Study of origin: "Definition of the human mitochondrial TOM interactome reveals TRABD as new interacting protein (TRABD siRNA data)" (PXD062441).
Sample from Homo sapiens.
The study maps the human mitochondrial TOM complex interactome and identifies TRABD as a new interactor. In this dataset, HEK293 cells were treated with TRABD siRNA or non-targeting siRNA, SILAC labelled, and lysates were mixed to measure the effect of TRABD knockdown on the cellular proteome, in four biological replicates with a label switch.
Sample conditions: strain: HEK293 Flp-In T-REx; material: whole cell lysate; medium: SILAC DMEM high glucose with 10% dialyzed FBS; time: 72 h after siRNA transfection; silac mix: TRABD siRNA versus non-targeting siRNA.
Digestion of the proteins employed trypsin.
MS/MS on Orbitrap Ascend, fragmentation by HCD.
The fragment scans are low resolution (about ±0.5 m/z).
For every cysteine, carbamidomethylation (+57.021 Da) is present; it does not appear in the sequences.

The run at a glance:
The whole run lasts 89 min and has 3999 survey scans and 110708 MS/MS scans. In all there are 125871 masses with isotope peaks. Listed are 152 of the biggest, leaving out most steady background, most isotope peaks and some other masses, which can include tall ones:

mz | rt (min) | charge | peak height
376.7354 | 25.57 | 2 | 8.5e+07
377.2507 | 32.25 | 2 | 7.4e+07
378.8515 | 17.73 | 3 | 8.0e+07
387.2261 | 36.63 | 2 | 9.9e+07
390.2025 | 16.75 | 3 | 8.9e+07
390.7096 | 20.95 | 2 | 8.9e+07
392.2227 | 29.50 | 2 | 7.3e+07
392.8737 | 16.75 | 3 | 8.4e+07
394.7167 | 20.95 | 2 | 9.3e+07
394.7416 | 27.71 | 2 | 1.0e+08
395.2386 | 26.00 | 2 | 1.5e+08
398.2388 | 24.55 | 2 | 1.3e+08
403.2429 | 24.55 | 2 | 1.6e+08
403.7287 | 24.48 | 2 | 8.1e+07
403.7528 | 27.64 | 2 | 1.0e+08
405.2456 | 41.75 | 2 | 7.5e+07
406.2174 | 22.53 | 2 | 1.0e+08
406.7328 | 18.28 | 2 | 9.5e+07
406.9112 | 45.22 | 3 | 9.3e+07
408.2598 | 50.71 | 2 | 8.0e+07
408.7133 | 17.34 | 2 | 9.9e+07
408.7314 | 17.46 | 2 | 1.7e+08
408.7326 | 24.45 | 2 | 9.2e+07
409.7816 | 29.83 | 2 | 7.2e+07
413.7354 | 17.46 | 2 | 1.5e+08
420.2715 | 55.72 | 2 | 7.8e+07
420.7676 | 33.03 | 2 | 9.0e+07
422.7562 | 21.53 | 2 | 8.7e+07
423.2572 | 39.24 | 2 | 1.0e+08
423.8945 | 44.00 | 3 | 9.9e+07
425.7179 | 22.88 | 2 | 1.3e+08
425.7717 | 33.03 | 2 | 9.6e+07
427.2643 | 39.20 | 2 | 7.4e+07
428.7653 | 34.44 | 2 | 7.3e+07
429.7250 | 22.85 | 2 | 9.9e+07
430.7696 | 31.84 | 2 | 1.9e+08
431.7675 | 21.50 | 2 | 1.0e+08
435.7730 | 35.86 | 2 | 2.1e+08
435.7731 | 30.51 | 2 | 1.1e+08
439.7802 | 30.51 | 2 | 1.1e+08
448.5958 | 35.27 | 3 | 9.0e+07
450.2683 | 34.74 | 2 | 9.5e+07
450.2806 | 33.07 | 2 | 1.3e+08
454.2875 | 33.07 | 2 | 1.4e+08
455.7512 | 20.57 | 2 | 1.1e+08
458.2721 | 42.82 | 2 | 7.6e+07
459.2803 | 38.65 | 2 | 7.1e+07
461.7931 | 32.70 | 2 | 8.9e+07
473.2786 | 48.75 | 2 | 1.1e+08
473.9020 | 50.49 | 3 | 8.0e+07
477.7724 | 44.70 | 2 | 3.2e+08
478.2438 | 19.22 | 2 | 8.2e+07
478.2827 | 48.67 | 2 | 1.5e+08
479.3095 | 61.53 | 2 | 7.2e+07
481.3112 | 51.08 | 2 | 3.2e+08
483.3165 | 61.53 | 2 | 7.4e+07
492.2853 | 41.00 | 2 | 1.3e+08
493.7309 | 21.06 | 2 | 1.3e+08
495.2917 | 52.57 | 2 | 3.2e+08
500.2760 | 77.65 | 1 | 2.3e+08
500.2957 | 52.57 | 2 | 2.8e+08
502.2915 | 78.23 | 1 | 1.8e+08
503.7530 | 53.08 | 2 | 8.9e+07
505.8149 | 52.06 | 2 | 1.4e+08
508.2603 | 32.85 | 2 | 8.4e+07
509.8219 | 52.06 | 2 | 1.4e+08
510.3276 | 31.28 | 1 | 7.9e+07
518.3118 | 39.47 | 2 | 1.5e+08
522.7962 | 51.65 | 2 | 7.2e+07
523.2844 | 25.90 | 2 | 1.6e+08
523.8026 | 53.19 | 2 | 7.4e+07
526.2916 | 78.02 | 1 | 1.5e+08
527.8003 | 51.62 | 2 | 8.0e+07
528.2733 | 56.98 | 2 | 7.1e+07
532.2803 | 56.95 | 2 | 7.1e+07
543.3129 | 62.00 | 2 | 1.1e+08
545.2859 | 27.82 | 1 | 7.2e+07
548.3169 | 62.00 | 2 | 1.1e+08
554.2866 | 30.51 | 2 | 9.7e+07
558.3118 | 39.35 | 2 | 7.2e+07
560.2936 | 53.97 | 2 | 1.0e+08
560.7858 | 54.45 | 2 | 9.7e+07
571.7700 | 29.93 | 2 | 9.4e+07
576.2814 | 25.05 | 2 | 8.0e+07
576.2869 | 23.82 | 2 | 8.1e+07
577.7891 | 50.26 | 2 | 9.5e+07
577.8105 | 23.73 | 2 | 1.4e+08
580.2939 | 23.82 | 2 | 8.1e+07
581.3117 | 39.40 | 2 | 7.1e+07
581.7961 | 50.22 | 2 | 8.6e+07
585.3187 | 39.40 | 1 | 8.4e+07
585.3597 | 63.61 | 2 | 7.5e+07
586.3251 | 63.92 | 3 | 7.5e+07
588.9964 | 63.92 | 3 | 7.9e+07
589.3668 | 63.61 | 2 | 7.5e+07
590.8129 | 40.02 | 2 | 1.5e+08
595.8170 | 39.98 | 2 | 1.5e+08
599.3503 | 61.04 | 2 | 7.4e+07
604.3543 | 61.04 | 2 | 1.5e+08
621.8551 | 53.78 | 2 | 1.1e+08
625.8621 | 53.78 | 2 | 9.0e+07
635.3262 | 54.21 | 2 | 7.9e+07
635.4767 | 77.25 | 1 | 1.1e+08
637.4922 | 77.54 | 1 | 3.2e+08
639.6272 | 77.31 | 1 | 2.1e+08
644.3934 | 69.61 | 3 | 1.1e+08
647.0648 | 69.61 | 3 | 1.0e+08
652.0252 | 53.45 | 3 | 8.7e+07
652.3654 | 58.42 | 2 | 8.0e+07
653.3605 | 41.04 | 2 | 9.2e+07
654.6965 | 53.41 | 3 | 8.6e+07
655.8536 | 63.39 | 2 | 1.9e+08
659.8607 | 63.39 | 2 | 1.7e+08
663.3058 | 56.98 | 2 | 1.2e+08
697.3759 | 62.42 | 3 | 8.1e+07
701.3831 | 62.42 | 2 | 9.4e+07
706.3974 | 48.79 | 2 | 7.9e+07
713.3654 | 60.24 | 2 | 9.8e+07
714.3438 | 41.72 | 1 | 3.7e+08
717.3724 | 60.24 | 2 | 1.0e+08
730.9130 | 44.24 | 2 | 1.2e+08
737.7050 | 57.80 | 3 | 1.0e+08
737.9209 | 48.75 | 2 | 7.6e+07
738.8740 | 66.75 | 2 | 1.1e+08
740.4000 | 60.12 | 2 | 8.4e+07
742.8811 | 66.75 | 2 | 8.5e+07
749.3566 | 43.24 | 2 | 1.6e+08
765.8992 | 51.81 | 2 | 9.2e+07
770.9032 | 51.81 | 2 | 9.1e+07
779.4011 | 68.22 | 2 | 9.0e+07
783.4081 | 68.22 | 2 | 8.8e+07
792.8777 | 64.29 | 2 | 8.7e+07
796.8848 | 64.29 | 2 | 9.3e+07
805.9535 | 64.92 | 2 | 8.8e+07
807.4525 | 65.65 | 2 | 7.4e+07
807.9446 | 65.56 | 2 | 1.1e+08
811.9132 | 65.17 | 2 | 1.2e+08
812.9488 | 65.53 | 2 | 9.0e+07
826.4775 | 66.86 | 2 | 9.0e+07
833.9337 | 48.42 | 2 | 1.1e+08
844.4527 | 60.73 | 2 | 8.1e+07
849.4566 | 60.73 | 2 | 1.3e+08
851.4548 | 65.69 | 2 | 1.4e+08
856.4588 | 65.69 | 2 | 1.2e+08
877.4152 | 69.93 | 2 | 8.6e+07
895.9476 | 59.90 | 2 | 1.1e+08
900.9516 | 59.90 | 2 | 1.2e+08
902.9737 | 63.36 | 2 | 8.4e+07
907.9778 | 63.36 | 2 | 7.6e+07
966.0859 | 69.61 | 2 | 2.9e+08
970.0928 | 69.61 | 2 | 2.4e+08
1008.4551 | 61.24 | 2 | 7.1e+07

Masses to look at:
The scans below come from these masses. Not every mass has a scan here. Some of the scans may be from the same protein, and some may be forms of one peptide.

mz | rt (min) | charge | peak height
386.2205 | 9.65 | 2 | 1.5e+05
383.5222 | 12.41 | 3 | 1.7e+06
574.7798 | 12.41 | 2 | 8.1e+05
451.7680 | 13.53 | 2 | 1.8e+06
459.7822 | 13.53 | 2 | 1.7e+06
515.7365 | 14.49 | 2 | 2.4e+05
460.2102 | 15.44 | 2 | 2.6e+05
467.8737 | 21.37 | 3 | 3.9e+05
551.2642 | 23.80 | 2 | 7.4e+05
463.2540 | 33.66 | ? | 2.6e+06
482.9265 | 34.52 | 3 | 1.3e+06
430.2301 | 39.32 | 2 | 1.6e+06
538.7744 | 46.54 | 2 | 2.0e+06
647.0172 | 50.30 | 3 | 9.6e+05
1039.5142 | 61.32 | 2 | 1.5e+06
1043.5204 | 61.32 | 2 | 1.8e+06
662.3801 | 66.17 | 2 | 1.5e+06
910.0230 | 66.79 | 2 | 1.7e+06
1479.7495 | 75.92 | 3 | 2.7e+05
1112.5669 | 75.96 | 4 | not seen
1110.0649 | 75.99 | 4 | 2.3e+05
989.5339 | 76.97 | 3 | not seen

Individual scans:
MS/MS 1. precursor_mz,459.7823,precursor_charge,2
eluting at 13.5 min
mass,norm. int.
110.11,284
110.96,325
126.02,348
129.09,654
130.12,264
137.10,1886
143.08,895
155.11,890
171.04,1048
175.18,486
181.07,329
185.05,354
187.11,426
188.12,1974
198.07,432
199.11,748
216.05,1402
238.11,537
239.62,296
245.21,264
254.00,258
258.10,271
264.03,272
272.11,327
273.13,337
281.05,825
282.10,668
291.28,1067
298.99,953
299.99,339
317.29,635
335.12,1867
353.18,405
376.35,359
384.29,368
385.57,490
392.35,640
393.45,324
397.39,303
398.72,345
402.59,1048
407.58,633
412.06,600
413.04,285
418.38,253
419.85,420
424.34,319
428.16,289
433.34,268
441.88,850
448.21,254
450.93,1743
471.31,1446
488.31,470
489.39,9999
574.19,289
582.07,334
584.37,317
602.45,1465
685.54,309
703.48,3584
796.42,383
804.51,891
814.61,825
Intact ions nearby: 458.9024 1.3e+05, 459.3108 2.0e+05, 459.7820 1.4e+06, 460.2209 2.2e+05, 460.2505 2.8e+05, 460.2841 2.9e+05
Fragment matches: 155.11 (y1), 291.28 (y2), 392.35 (y3), 489.39 (y4), 245.21 (y4++), 602.45 (y5), 703.48 (y6), 804.51 (y7), 216.05 (b2), 317.29 (b3), 137.10 (y1-H2O), 471.31 (y4-H2O), 584.37 (y5-H2O), 685.54 (y6-H2O), 198.07 (b2-H2O), 199.11 (b2-NH3), 188.12 (a2), 450.93 (precursor-H2O++)
Shortlist: {"NTTIPTK(+8)K(+8)": 0.99}

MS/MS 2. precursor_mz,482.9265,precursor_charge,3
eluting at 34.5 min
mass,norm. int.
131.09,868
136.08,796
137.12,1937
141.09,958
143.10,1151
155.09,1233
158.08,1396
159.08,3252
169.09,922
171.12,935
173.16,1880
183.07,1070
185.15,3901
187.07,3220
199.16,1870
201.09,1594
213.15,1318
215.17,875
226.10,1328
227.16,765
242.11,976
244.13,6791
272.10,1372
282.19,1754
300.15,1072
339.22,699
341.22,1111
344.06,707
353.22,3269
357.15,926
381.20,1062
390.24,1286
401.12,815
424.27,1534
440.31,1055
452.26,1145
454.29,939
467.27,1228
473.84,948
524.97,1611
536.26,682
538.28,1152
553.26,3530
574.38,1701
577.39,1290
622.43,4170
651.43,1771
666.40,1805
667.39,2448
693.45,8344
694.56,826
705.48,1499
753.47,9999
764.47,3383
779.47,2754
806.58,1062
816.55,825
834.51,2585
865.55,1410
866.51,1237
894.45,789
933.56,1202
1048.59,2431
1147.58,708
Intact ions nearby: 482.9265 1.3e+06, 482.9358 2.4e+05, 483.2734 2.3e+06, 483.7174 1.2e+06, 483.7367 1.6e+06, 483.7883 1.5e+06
Fragment matches: 155.09 (y1), 226.10 (y2), 339.22 (y3), 440.31 (y4), 577.39 (y5), 705.48 (y6), 353.22 (y6++), 834.51 (y7), 933.56 (y8), 467.27 (y8++), 1048.59 (y9), 524.97 (y9++), 1147.58 (y10), 574.38 (y10++), 667.39 (y12++), 171.12 (b2), 300.15 (b3), 137.12 (y1-H2O), 282.19 (b3-H2O), 381.20 (b4-H2O), 143.10 (a2), 272.10 (a3)
Shortlist: {"IGEVDVEQHTLAK(+8)": 0.99}

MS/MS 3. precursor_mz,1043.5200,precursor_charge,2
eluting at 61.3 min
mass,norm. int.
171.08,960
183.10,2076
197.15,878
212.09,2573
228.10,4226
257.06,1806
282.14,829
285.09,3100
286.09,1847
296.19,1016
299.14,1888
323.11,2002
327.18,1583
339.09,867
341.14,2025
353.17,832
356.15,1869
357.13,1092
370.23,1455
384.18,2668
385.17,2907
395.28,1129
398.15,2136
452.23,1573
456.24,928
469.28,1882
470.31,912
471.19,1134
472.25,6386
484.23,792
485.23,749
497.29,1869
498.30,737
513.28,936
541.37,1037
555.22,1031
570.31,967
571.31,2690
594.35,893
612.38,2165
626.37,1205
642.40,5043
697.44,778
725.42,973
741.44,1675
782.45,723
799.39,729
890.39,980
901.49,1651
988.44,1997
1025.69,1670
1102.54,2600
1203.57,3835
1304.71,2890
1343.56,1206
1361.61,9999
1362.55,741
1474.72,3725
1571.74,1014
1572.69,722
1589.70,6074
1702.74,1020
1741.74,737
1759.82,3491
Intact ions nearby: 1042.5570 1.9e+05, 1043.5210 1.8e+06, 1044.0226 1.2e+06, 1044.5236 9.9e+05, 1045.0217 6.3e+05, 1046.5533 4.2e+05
Fragment matches: 212.09 (y2), 341.14 (y3), 472.25 (y4), 571.31 (y5), 642.40 (y6), 741.44 (y7), 901.49 (y8), 988.44 (y9), 1102.54 (y10), 1203.57 (y11), 1304.71 (y12), 1361.61 (y13), 1474.72 (y14), 1589.70 (y15), 1702.74 (y16), 1759.82 (y17), 228.10 (b3), 327.18 (b4), 384.18 (b5), 497.29 (b6), 612.38 (b7), 725.42 (b8), 782.45 (b9), 323.11 (y3-H2O), 1343.56 (y13-H2O), 1571.74 (y15-H2O), 1741.74 (y17-H2O), 594.35 (b7-H2O), 299.14 (a4), 356.15 (a5), 469.28 (a6), 697.44 (a8), 498.30 (b6 isotope), 1362.55 (y13 isotope)
Shortlist: {"GAVVGIDLGTTNSCVAVMEGK(+8)": 0.99}

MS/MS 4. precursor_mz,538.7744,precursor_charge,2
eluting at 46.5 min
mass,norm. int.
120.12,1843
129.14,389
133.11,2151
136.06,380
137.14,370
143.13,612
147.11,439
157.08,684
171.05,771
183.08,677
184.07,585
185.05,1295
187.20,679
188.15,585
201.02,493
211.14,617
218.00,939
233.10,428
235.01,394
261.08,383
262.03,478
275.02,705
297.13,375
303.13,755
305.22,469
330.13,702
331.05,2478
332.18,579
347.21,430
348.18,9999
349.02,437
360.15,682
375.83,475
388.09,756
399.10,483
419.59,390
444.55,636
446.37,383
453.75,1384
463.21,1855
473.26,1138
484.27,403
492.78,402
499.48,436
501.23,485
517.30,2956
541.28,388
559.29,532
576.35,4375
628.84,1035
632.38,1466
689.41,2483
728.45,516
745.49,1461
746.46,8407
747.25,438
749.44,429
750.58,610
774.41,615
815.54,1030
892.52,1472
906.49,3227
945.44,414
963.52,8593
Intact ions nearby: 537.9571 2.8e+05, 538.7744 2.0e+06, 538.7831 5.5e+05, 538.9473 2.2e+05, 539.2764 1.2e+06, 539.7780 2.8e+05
Fragment matches: 185.05 (y1), 348.18 (y2), 463.21 (y3), 576.35 (y4), 689.41 (y5), 746.46 (y6), 906.49 (y7), 453.75 (y7++), 963.52 (y8), 171.05 (b2), 331.05 (b3), 388.09 (b4), 501.23 (b5), 892.52 (b8), 330.13 (y2-H2O), 559.29 (y4-NH3), 728.45 (y6-H2O), 945.44 (y8-H2O), 143.13 (a2), 303.13 (a3), 360.15 (a4), 473.26 (a5 or y8-H2O++), 136.06 (Y immonium)
Shortlist: {"LGCGLLDYR(+10)": 0.99}

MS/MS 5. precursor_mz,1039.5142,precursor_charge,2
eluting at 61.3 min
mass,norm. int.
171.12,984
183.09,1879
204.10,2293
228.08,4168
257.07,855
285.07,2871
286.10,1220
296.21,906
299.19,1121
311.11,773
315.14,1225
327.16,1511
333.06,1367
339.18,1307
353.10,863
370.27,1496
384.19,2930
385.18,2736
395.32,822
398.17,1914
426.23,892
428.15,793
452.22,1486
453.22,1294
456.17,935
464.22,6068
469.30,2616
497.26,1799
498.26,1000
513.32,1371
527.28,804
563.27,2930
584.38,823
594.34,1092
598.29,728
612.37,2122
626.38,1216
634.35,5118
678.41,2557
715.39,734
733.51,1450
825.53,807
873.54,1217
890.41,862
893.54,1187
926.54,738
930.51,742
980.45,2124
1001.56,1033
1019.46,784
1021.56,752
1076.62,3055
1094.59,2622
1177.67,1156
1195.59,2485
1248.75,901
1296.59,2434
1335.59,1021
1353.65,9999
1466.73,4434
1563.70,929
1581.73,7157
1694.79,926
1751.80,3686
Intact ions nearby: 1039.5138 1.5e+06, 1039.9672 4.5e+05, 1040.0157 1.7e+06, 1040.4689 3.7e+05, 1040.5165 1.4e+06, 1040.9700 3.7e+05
Compared with scan 3, the neutral mass is about 8.01 Da lighter. The peaks in common include that scan's b3, b4, b5, b6 and b7. Moved by the same mass: scan 3's y2 to 204.10, y3 to 333.06, y4 to 464.22, y5 to 563.27, y6 to 634.35.
Fragment matches: 204.10 (y2), 333.06 (y3), 464.22 (y4), 563.27 (y5), 634.35 (y6), 733.51 (y7), 893.54 (y8), 980.45 (y9), 1094.59 (y10), 1195.59 (y11), 598.29 (y11++), 1296.59 (y12), 1353.65 (y13), 1466.73 (y14), 1581.73 (y15), 1694.79 (y16), 1751.80 (y17), 228.08 (b3), 327.16 (b4), 384.19 (b5), 497.26 (b6), 612.37 (b7), 315.14 (y3-H2O), 715.39 (y7-H2O), 1335.59 (y13-H2O), 1563.70 (y15-H2O), 594.34 (b7-H2O), 299.19 (a4), 469.30 (a6), 584.38 (a7)
Shortlist: {"GAVVGIDLGTTNSCVAVMEGK": 0.99}

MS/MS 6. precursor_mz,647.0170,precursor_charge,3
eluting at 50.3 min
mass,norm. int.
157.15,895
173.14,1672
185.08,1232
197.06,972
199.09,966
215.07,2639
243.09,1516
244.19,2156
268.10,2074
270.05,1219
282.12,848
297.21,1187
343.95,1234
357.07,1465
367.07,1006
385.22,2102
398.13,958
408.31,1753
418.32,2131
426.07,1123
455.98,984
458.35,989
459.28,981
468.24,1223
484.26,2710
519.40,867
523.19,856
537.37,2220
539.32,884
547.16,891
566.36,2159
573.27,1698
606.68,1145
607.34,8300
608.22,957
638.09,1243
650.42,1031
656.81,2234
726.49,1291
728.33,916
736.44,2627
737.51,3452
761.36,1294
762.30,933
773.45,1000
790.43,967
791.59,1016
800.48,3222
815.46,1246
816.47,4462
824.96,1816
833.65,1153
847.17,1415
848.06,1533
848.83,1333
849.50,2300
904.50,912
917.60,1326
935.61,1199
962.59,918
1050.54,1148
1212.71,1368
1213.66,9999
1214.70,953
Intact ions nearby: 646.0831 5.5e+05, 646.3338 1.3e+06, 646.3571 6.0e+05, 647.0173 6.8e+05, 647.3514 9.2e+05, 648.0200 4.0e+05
Fragment matches: 185.08 (y1), 282.12 (y2), 418.32 (y3), 816.47 (y6), 917.60 (y7), 523.19 (y8++), 1213.66 (y10), 607.34 (y10++), 656.81 (y11++), 800.48 (y14++), 243.09 (b2), 726.49 (b7), 761.36 (b14++), 215.07 (a2), 1214.70 (y10 isotope)
Shortlist: {"IEPSTVVPAQTPWDK(+8)PR(+10)": 0.99}

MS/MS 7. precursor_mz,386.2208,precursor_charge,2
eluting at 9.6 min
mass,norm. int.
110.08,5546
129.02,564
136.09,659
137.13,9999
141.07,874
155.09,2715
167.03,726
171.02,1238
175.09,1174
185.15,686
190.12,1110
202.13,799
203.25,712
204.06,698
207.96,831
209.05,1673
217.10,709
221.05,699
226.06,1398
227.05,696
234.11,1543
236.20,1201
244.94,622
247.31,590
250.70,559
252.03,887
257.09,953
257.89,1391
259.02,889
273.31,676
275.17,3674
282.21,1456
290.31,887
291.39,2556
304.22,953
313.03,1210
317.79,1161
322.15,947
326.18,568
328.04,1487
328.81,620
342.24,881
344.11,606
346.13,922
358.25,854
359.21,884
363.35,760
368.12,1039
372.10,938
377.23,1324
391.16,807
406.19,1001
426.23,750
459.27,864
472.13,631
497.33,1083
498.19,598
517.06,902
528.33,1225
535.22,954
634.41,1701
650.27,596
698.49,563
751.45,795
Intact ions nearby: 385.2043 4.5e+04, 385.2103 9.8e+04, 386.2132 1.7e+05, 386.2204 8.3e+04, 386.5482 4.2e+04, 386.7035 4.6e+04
Fragment matches: 155.09 (y1), 226.06 (y2), 426.23 (y4), 497.33 (y5), 634.41 (y6), 317.79 (y6++), 275.17 (b2), 346.13 (b3), 459.27 (b4), 137.13 (y1-H2O), 257.09 (b2-H2O), 528.33 (b5-H2O), 377.23 (precursor-H2O++)
Shortlist: {"HHAISAK(+8)": 0.99}

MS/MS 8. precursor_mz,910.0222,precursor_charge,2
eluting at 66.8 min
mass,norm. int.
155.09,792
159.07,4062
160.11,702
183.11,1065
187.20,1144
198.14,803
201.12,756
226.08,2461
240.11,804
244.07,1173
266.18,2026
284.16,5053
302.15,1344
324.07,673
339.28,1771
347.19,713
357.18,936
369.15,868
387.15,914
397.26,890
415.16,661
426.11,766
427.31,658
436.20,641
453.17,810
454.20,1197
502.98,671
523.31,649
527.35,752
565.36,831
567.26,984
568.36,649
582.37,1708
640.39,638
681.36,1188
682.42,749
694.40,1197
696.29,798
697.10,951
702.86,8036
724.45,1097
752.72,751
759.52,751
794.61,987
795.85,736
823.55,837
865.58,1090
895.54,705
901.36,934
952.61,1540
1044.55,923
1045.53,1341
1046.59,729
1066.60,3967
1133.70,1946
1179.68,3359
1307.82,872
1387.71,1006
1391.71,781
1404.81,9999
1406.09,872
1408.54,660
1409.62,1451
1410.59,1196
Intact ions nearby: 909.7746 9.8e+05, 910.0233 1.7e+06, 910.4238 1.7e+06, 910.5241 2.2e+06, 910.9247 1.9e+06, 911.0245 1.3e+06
Fragment matches: 155.09 (y1), 226.08 (y2), 339.28 (y3), 454.20 (y4), 582.37 (y5), 681.36 (y6), 794.61 (y7), 865.58 (y8), 952.61 (y9), 1066.60 (y10), 1179.68 (y11), 1307.82 (y12), 1404.81 (y13), 702.86 (y13++), 759.52 (y14++), 201.12 (b2), 302.15 (b3), 415.16 (b4), 640.39 (b6), 436.20 (y4-H2O), 565.36 (y5-NH3), 1387.71 (y13-NH3), 183.11 (b2-H2O), 284.16 (b3-H2O), 397.26 (b4-H2O), 901.36 (precursor-H2O++)
Shortlist: {"ISTLPQLNSALVQDLAK(+8)": 0.99}

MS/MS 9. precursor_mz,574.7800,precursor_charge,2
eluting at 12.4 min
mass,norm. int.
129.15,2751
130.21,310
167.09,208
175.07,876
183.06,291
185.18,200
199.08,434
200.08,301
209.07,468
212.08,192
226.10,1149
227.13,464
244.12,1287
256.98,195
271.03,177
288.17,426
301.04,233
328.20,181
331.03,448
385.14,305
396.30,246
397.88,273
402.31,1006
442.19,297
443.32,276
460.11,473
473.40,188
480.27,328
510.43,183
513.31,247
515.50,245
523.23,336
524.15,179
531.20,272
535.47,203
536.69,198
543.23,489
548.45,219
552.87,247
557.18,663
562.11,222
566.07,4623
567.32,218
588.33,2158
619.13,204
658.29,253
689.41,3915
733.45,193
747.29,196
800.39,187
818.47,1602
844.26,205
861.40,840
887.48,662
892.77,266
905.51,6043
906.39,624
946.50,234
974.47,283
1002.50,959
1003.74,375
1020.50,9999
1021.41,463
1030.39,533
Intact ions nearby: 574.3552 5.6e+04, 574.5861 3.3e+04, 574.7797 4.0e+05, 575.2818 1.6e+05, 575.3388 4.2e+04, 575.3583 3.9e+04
Fragment matches: 175.07 (y1), 288.17 (y2), 402.31 (y3), 531.20 (y4), 588.33 (y5), 689.41 (y6), 818.47 (y7), 905.51 (y8), 1020.50 (y9), 244.12 (b2), 460.11 (b4), 747.29 (b7), 861.40 (b8), 974.47 (b9), 513.31 (y4-H2O), 800.39 (y7-H2O), 887.48 (y8-H2O), 1002.50 (y9-H2O), 226.10 (b2-H2O), 442.19 (b4-H2O), 543.23 (b5-H2O), 946.50 (a9), 566.07 (precursor-H2O++), 906.39 (y8 isotope), 1021.41 (y9 isotope)
Shortlist: {"KDSETGENIR": 0.99}

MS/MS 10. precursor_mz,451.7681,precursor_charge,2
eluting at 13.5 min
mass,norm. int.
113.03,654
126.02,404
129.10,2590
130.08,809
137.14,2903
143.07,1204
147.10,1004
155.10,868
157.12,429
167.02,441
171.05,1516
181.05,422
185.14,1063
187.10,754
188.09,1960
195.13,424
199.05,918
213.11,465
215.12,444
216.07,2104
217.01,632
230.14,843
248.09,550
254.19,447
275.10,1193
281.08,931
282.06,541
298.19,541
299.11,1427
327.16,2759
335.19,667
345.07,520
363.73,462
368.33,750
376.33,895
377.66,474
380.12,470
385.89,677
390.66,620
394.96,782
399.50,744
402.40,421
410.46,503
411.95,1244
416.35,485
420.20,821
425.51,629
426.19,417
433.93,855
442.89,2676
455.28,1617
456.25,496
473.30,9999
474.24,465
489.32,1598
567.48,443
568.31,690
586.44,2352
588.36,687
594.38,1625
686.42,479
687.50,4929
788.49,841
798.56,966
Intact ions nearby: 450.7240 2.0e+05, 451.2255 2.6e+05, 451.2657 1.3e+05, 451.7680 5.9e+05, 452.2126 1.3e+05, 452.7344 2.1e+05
Compared with scan 1, the neutral mass is about 16.03 Da lighter. The peaks in common include scan 1's b2. Moved by the same mass: that scan's y2 to 275.10, y3 to 376.33, y4 to 473.30, y5 to 586.44, y6 to 687.50.
Fragment matches: 147.10 (y1), 275.10 (y2), 376.33 (y3), 473.30 (y4), 586.44 (y5), 687.50 (y6), 788.49 (y7), 216.07 (b2), 129.10 (y1-H2O), 455.28 (y4-H2O), 568.31 (y5-H2O), 199.05 (b2-NH3), 299.11 (b3-H2O), 188.09 (a2), 442.89 (precursor-H2O++), 474.24 (y4 isotope)
Shortlist: {"NTTIPTKK": 0.99}

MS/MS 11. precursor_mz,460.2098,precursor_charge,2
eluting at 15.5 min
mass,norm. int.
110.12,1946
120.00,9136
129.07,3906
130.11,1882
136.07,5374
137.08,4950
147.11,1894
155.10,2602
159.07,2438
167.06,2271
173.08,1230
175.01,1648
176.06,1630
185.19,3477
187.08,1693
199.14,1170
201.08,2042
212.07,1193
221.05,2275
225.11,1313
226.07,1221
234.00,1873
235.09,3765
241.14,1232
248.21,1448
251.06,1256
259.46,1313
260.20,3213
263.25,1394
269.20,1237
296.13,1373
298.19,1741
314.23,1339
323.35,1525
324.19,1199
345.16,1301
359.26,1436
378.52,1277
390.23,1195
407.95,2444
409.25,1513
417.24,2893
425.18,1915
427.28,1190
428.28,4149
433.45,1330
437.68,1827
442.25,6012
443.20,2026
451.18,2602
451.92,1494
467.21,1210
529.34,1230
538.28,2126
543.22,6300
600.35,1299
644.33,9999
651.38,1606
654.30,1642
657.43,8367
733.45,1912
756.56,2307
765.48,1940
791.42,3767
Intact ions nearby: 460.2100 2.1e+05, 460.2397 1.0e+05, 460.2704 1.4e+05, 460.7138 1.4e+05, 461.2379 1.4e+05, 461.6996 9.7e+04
Fragment matches: 185.19 (y1), 314.23 (y2), 428.28 (y3), 543.22 (y4), 644.33 (y5), 791.42 (y6), 129.07 (b2), 359.26 (b4-H2O), 248.21 (a3), 451.18 (precursor-H2O++), 120.00 (F immonium)
Shortlist: {"GAFTDNER(+10)": 0.99}

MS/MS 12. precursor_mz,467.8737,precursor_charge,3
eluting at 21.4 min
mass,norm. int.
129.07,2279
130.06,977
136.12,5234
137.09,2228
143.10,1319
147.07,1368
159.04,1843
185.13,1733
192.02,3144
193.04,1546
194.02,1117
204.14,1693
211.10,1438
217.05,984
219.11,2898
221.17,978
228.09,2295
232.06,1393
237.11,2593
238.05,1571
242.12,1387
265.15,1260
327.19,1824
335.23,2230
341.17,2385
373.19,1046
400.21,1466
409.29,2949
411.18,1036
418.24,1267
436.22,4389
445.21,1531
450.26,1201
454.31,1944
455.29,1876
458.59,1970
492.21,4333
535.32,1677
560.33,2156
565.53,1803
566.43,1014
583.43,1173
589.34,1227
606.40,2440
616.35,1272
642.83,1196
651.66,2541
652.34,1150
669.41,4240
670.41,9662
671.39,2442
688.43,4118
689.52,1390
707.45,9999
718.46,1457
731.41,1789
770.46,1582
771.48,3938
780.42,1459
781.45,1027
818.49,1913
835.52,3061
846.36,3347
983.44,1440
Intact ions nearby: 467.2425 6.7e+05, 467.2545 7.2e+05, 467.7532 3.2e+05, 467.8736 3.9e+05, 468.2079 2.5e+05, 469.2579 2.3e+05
Fragment matches: 185.13 (y1), 327.19 (y3), 731.41 (y6), 846.36 (y7), 983.44 (y8), 492.21 (y8++), 616.35 (y10++), 651.66 (y11++), 143.10 (a2)
Shortlist: {"VATFHDCEDAAR(+10)": 0.90}

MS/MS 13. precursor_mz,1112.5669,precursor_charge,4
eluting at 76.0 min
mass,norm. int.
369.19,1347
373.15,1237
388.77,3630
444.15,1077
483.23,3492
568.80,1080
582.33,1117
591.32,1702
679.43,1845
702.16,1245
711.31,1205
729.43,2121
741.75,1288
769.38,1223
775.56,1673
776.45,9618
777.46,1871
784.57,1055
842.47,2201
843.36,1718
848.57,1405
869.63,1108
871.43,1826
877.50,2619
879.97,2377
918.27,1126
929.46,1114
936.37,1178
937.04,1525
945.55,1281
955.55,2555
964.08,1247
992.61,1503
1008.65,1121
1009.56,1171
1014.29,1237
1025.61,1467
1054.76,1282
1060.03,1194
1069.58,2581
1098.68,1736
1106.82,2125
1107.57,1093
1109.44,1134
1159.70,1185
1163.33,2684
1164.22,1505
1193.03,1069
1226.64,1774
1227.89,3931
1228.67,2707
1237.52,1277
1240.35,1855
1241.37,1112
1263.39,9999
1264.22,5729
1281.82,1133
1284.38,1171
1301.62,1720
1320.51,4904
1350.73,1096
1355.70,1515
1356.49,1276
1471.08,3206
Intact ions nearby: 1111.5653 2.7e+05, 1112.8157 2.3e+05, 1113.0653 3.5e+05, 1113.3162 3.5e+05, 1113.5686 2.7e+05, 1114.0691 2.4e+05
Fragment matches: 369.19 (y3), 483.23 (y4), 582.33 (y5), 679.43 (y6), 776.45 (y7), 388.77 (y7++), 877.50 (y8), 1008.65 (y9), 1237.52 (y11), 1350.73 (y12), 729.43 (b6), 842.47 (b7), 955.55 (b8), 1069.58 (b9), 1281.82 (b11), 879.97 (b15++), 777.46 (y7 isotope)
Shortlist: {"THLYTLILNPDNSFEILVDQSVVNSGNLLNDMTPPVNPSR(+10)": 0.99}

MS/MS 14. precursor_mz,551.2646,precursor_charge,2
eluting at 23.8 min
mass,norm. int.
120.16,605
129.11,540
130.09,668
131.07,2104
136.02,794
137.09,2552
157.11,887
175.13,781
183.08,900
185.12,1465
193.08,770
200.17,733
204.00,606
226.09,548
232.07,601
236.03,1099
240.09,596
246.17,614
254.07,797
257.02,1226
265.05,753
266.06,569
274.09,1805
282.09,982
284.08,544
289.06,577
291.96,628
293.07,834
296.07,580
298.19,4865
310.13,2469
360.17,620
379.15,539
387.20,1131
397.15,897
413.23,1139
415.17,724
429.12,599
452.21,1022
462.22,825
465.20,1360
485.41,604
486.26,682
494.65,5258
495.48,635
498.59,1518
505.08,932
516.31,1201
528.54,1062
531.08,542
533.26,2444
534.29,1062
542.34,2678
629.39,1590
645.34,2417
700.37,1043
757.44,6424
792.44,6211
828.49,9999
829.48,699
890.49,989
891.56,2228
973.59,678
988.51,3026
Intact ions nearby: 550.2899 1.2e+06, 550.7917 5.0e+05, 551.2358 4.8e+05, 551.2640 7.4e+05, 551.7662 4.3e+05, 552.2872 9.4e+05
Fragment matches: 185.12 (y1), 298.19 (y2), 413.23 (y3), 629.39 (y5), 700.37 (y6), 757.44 (y7), 379.15 (y7++), 828.49 (y8), 988.51 (y9), 494.65 (y9++), 274.09 (b2), 246.17 (a2), 829.48 (y8 isotope)
Shortlist: {"LCAGASEDIR(+10)": 0.99}

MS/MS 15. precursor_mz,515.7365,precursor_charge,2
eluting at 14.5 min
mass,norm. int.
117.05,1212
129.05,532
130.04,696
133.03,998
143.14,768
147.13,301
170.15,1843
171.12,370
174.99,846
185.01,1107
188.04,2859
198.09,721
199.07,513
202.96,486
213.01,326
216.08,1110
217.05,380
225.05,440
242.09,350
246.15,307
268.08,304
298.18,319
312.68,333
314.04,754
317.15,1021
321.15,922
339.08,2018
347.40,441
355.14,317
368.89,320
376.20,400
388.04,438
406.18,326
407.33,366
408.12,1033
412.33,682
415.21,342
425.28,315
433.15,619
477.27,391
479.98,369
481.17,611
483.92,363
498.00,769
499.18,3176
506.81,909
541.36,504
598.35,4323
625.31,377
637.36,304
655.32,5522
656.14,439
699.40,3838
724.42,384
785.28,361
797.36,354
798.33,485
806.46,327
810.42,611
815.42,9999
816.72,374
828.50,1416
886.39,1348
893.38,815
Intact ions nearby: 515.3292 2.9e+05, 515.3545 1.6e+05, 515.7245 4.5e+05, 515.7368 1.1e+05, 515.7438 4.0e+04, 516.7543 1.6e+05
Fragment matches: 298.18 (y2), 412.33 (y3), 541.36 (y4), 598.35 (y5), 699.40 (y6), 828.50 (y7), 202.96 (b2), 433.15 (b4), 810.42 (y7-H2O), 314.04 (b3-H2O), 415.21 (b4-H2O), 174.99 (a2), 185.01 (y1 or b2-H2O), 506.81 (precursor-H2O++)
Shortlist: {"DSETGENIR(+10)": 0.99}

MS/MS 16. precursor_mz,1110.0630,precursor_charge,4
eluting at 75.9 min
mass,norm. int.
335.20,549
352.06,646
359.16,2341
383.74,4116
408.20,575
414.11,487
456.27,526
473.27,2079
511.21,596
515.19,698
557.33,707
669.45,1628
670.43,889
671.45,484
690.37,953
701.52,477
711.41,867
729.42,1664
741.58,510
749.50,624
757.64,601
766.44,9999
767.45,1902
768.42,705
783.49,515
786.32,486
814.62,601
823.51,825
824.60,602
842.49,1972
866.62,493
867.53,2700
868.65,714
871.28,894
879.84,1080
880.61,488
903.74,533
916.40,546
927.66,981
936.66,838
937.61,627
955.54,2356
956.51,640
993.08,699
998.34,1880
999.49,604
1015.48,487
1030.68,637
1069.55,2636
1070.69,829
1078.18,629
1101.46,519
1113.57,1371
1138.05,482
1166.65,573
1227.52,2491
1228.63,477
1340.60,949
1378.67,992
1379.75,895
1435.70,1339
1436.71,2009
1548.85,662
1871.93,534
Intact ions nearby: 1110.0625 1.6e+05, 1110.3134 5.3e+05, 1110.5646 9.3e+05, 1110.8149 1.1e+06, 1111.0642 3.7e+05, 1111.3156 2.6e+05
Relative to scan 13, this peptide measures about 10.02 Da lighter. Shared peaks include scan 13's b6, b7, b8, b9 and b15++. Moved by the same mass, divided by the ion's charge: scan 13's y3 to 359.16, y4 to 473.27, y6 to 669.45, y7 to 766.44, y7++ to 383.74.
Fragment matches: 359.16 (y3), 473.27 (y4), 669.45 (y6), 766.44 (y7), 383.74 (y7++), 867.53 (y8), 998.34 (y9), 1113.57 (y10), 557.33 (y10++), 1227.52 (y11), 1340.60 (y12), 352.06 (b3), 515.19 (b4), 729.42 (b6), 842.49 (b7), 955.54 (b8), 1069.55 (b9), 1166.65 (b10), 879.84 (b15++), 1871.93 (b16), 936.66 (b16++), 993.08 (b17++), 456.27 (y4-NH3), 749.50 (y7-NH3), 1436.71 (y13-NH3), 711.41 (b6-H2O), 1378.67 (b12-NH3), 927.66 (a8 or b16-H2O++), 1435.70 (b26++ or y13-H2O), 670.43 (y6 isotope), 767.45 (y7 isotope), 868.65 (y8 isotope), 956.51 (b8 isotope), 999.49 (y9 isotope), 1070.69 (b9 isotope), 1228.63 (y11 isotope), 1379.75 (b12-NH3 isotope)
Shortlist: {"THLYTLILNPDNSFEILVDQSVVNSGNLLNDMTPPVNPSR": 0.99}

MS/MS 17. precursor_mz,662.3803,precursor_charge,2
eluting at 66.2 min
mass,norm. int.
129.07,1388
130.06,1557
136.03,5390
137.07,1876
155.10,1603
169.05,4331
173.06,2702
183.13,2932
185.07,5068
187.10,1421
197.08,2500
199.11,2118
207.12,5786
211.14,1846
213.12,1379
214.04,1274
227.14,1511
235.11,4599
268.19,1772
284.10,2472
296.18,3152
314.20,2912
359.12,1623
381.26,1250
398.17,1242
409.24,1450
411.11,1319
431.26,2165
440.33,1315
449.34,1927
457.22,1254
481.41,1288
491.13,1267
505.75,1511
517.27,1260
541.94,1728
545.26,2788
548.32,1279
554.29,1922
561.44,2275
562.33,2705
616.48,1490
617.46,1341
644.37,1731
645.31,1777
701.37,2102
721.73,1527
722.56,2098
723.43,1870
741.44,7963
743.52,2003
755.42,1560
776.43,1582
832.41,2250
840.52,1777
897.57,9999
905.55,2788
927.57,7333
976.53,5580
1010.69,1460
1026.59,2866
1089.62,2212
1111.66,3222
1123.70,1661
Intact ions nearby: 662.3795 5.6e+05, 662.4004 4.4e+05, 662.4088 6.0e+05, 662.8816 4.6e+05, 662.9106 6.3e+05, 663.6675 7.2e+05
Fragment matches: 155.10 (y1), 359.12 (y3), 545.26 (y4), 644.37 (y5), 741.44 (y6), 840.52 (y7), 927.57 (y8), 1026.59 (y9), 1123.70 (y10), 562.33 (y10++), 284.10 (y2-H2O), 183.13 (b2-H2O), 173.06 (a2)
Shortlist: {"SLPVSVPVWGFK(+8)": 0.99}

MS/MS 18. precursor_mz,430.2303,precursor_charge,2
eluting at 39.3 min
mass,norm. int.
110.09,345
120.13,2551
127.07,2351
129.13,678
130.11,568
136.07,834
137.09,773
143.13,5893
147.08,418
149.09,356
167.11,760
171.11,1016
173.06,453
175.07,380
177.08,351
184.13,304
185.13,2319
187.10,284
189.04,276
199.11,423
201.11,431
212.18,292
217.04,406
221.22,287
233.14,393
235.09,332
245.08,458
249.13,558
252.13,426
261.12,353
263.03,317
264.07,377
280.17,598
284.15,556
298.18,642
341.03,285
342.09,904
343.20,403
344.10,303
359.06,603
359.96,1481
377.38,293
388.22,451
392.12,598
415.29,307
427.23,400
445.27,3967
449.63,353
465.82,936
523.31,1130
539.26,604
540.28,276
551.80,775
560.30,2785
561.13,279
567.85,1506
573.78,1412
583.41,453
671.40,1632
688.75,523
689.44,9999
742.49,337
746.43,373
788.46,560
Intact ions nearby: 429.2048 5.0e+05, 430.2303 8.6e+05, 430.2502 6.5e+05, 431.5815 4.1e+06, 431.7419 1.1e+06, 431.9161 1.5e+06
Fragment matches: 185.13 (y1), 298.18 (y2), 445.27 (y3), 560.30 (y4), 689.44 (y5), 788.46 (y6), 171.11 (b2), 415.29 (b4), 167.11 (y1-H2O), 280.17 (y2-H2O), 427.23 (y3-H2O), 671.40 (y5-H2O), 143.13 (a2), 120.13 (F immonium), 561.13 (y4 isotope)
Shortlist: {"AVEDFLR(+10)": 0.99}

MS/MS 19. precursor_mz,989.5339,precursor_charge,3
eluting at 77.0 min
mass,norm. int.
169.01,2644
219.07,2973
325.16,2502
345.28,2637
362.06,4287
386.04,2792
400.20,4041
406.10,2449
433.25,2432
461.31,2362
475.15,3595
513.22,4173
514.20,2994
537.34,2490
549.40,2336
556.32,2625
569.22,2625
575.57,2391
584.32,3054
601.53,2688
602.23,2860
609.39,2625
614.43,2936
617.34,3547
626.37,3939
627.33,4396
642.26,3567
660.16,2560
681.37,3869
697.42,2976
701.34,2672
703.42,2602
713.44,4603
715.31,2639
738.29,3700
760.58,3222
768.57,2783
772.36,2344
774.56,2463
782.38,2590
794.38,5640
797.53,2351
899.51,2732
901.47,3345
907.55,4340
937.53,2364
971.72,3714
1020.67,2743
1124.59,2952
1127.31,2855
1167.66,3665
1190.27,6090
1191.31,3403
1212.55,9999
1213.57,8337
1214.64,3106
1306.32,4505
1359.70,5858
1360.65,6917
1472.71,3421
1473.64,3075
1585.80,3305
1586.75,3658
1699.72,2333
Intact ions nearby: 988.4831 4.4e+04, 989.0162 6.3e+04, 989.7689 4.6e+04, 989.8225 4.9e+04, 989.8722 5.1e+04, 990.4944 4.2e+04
Fragment matches: 713.44 (y6), 406.10 (y7++), 907.55 (y8), 1699.72 (y16), 1212.55 (y24++), 386.04 (b5), 1127.31 (b24++), 1360.65 (b28++)
Shortlist: {"AATAARPPAPPPAPQ(deam)PPSPTPSPPRPTLAR as its M+1 isotope": 0.20, "AATAARPPAPPPAPQPPSPTPSPPRPTLAR as its M+2 isotope": 0.05}
The extra dalton could be deamidation or an isotope peak.

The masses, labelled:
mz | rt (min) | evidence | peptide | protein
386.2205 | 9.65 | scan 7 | HHAISAK(+8) | CANX
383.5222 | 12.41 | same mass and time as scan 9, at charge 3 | KDSETGENIR | HSPA9
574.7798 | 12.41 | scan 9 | KDSETGENIR | HSPA9
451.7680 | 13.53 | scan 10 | NTTIPTKK | HSPA9
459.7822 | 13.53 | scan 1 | NTTIPTK(+8)K(+8) | HSPA9
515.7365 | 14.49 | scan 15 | DSETGENIR(+10) | HSPA9
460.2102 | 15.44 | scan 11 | GAFTDNER(+10) | PITRM1
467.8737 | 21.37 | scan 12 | VATFHDCEDAAR(+10) | DPM3
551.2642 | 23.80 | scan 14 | LCAGASEDIR(+10) | MYO6
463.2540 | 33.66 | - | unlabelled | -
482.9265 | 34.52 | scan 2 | IGEVDVEQHTLAK(+8) | CCNB1
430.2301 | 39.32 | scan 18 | AVEDFLR(+10) | PITRM1
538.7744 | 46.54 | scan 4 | LGCGLLDYR(+10) | PITRM1
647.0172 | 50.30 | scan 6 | IEPSTVVPAQTPWDK(+8)PR(+10) | PITRM1
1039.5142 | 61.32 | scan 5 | GAVVGIDLGTTNSCVAVMEGK | HSPA9
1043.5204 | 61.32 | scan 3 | GAVVGIDLGTTNSCVAVMEGK(+8) | HSPA9
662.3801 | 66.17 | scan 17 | SLPVSVPVWGFK(+8) | AKT1S1
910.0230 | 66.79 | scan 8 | ISTLPQLNSALVQDLAK(+8) | CCNB1
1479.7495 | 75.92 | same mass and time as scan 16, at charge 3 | THLYTLILNPDNSFEILVDQSVVNSGNLLNDMTPPVNPSR | CANX
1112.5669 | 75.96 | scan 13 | THLYTLILNPDNSFEILVDQSVVNSGNLLNDMTPPVNPSR(+10) | CANX
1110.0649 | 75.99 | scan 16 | THLYTLILNPDNSFEILVDQSVVNSGNLLNDMTPPVNPSR | CANX
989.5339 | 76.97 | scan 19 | AATAARPPAPPPAPQ(deam)PPSPTPSPPRPTLAR as its M+1 isotope (only a guess) | AKT1S1, if the peptide is right

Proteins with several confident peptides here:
- Scans 1, 3, 5, 9, 10 and 15: 4 peptides of Stress-70 protein, mitochondrial (HSPA9, P38646). These scans cover residues 53-73, 461-468 and 625-634 of its 679 residues.
- Scans 2 and 8: 2 peptides of G2/mitotic-specific cyclin-B1 (CCNB1, P14635). These scans cover residues 312-324 and 412-428 of its 433 residues.
- Scans 4, 6, 11 and 18: 4 peptides of Presequence protease, mitochondrial (PITRM1, Q5JRX3). These scans cover residues 208-215, 291-307, 625-633 and 795-801 of its 1037 residues.
- Scans 7, 13 and 16: 2 peptides of Calnexin (CANX, P27824). These scans cover residues 128-134 and 235-274 of its 592 residues.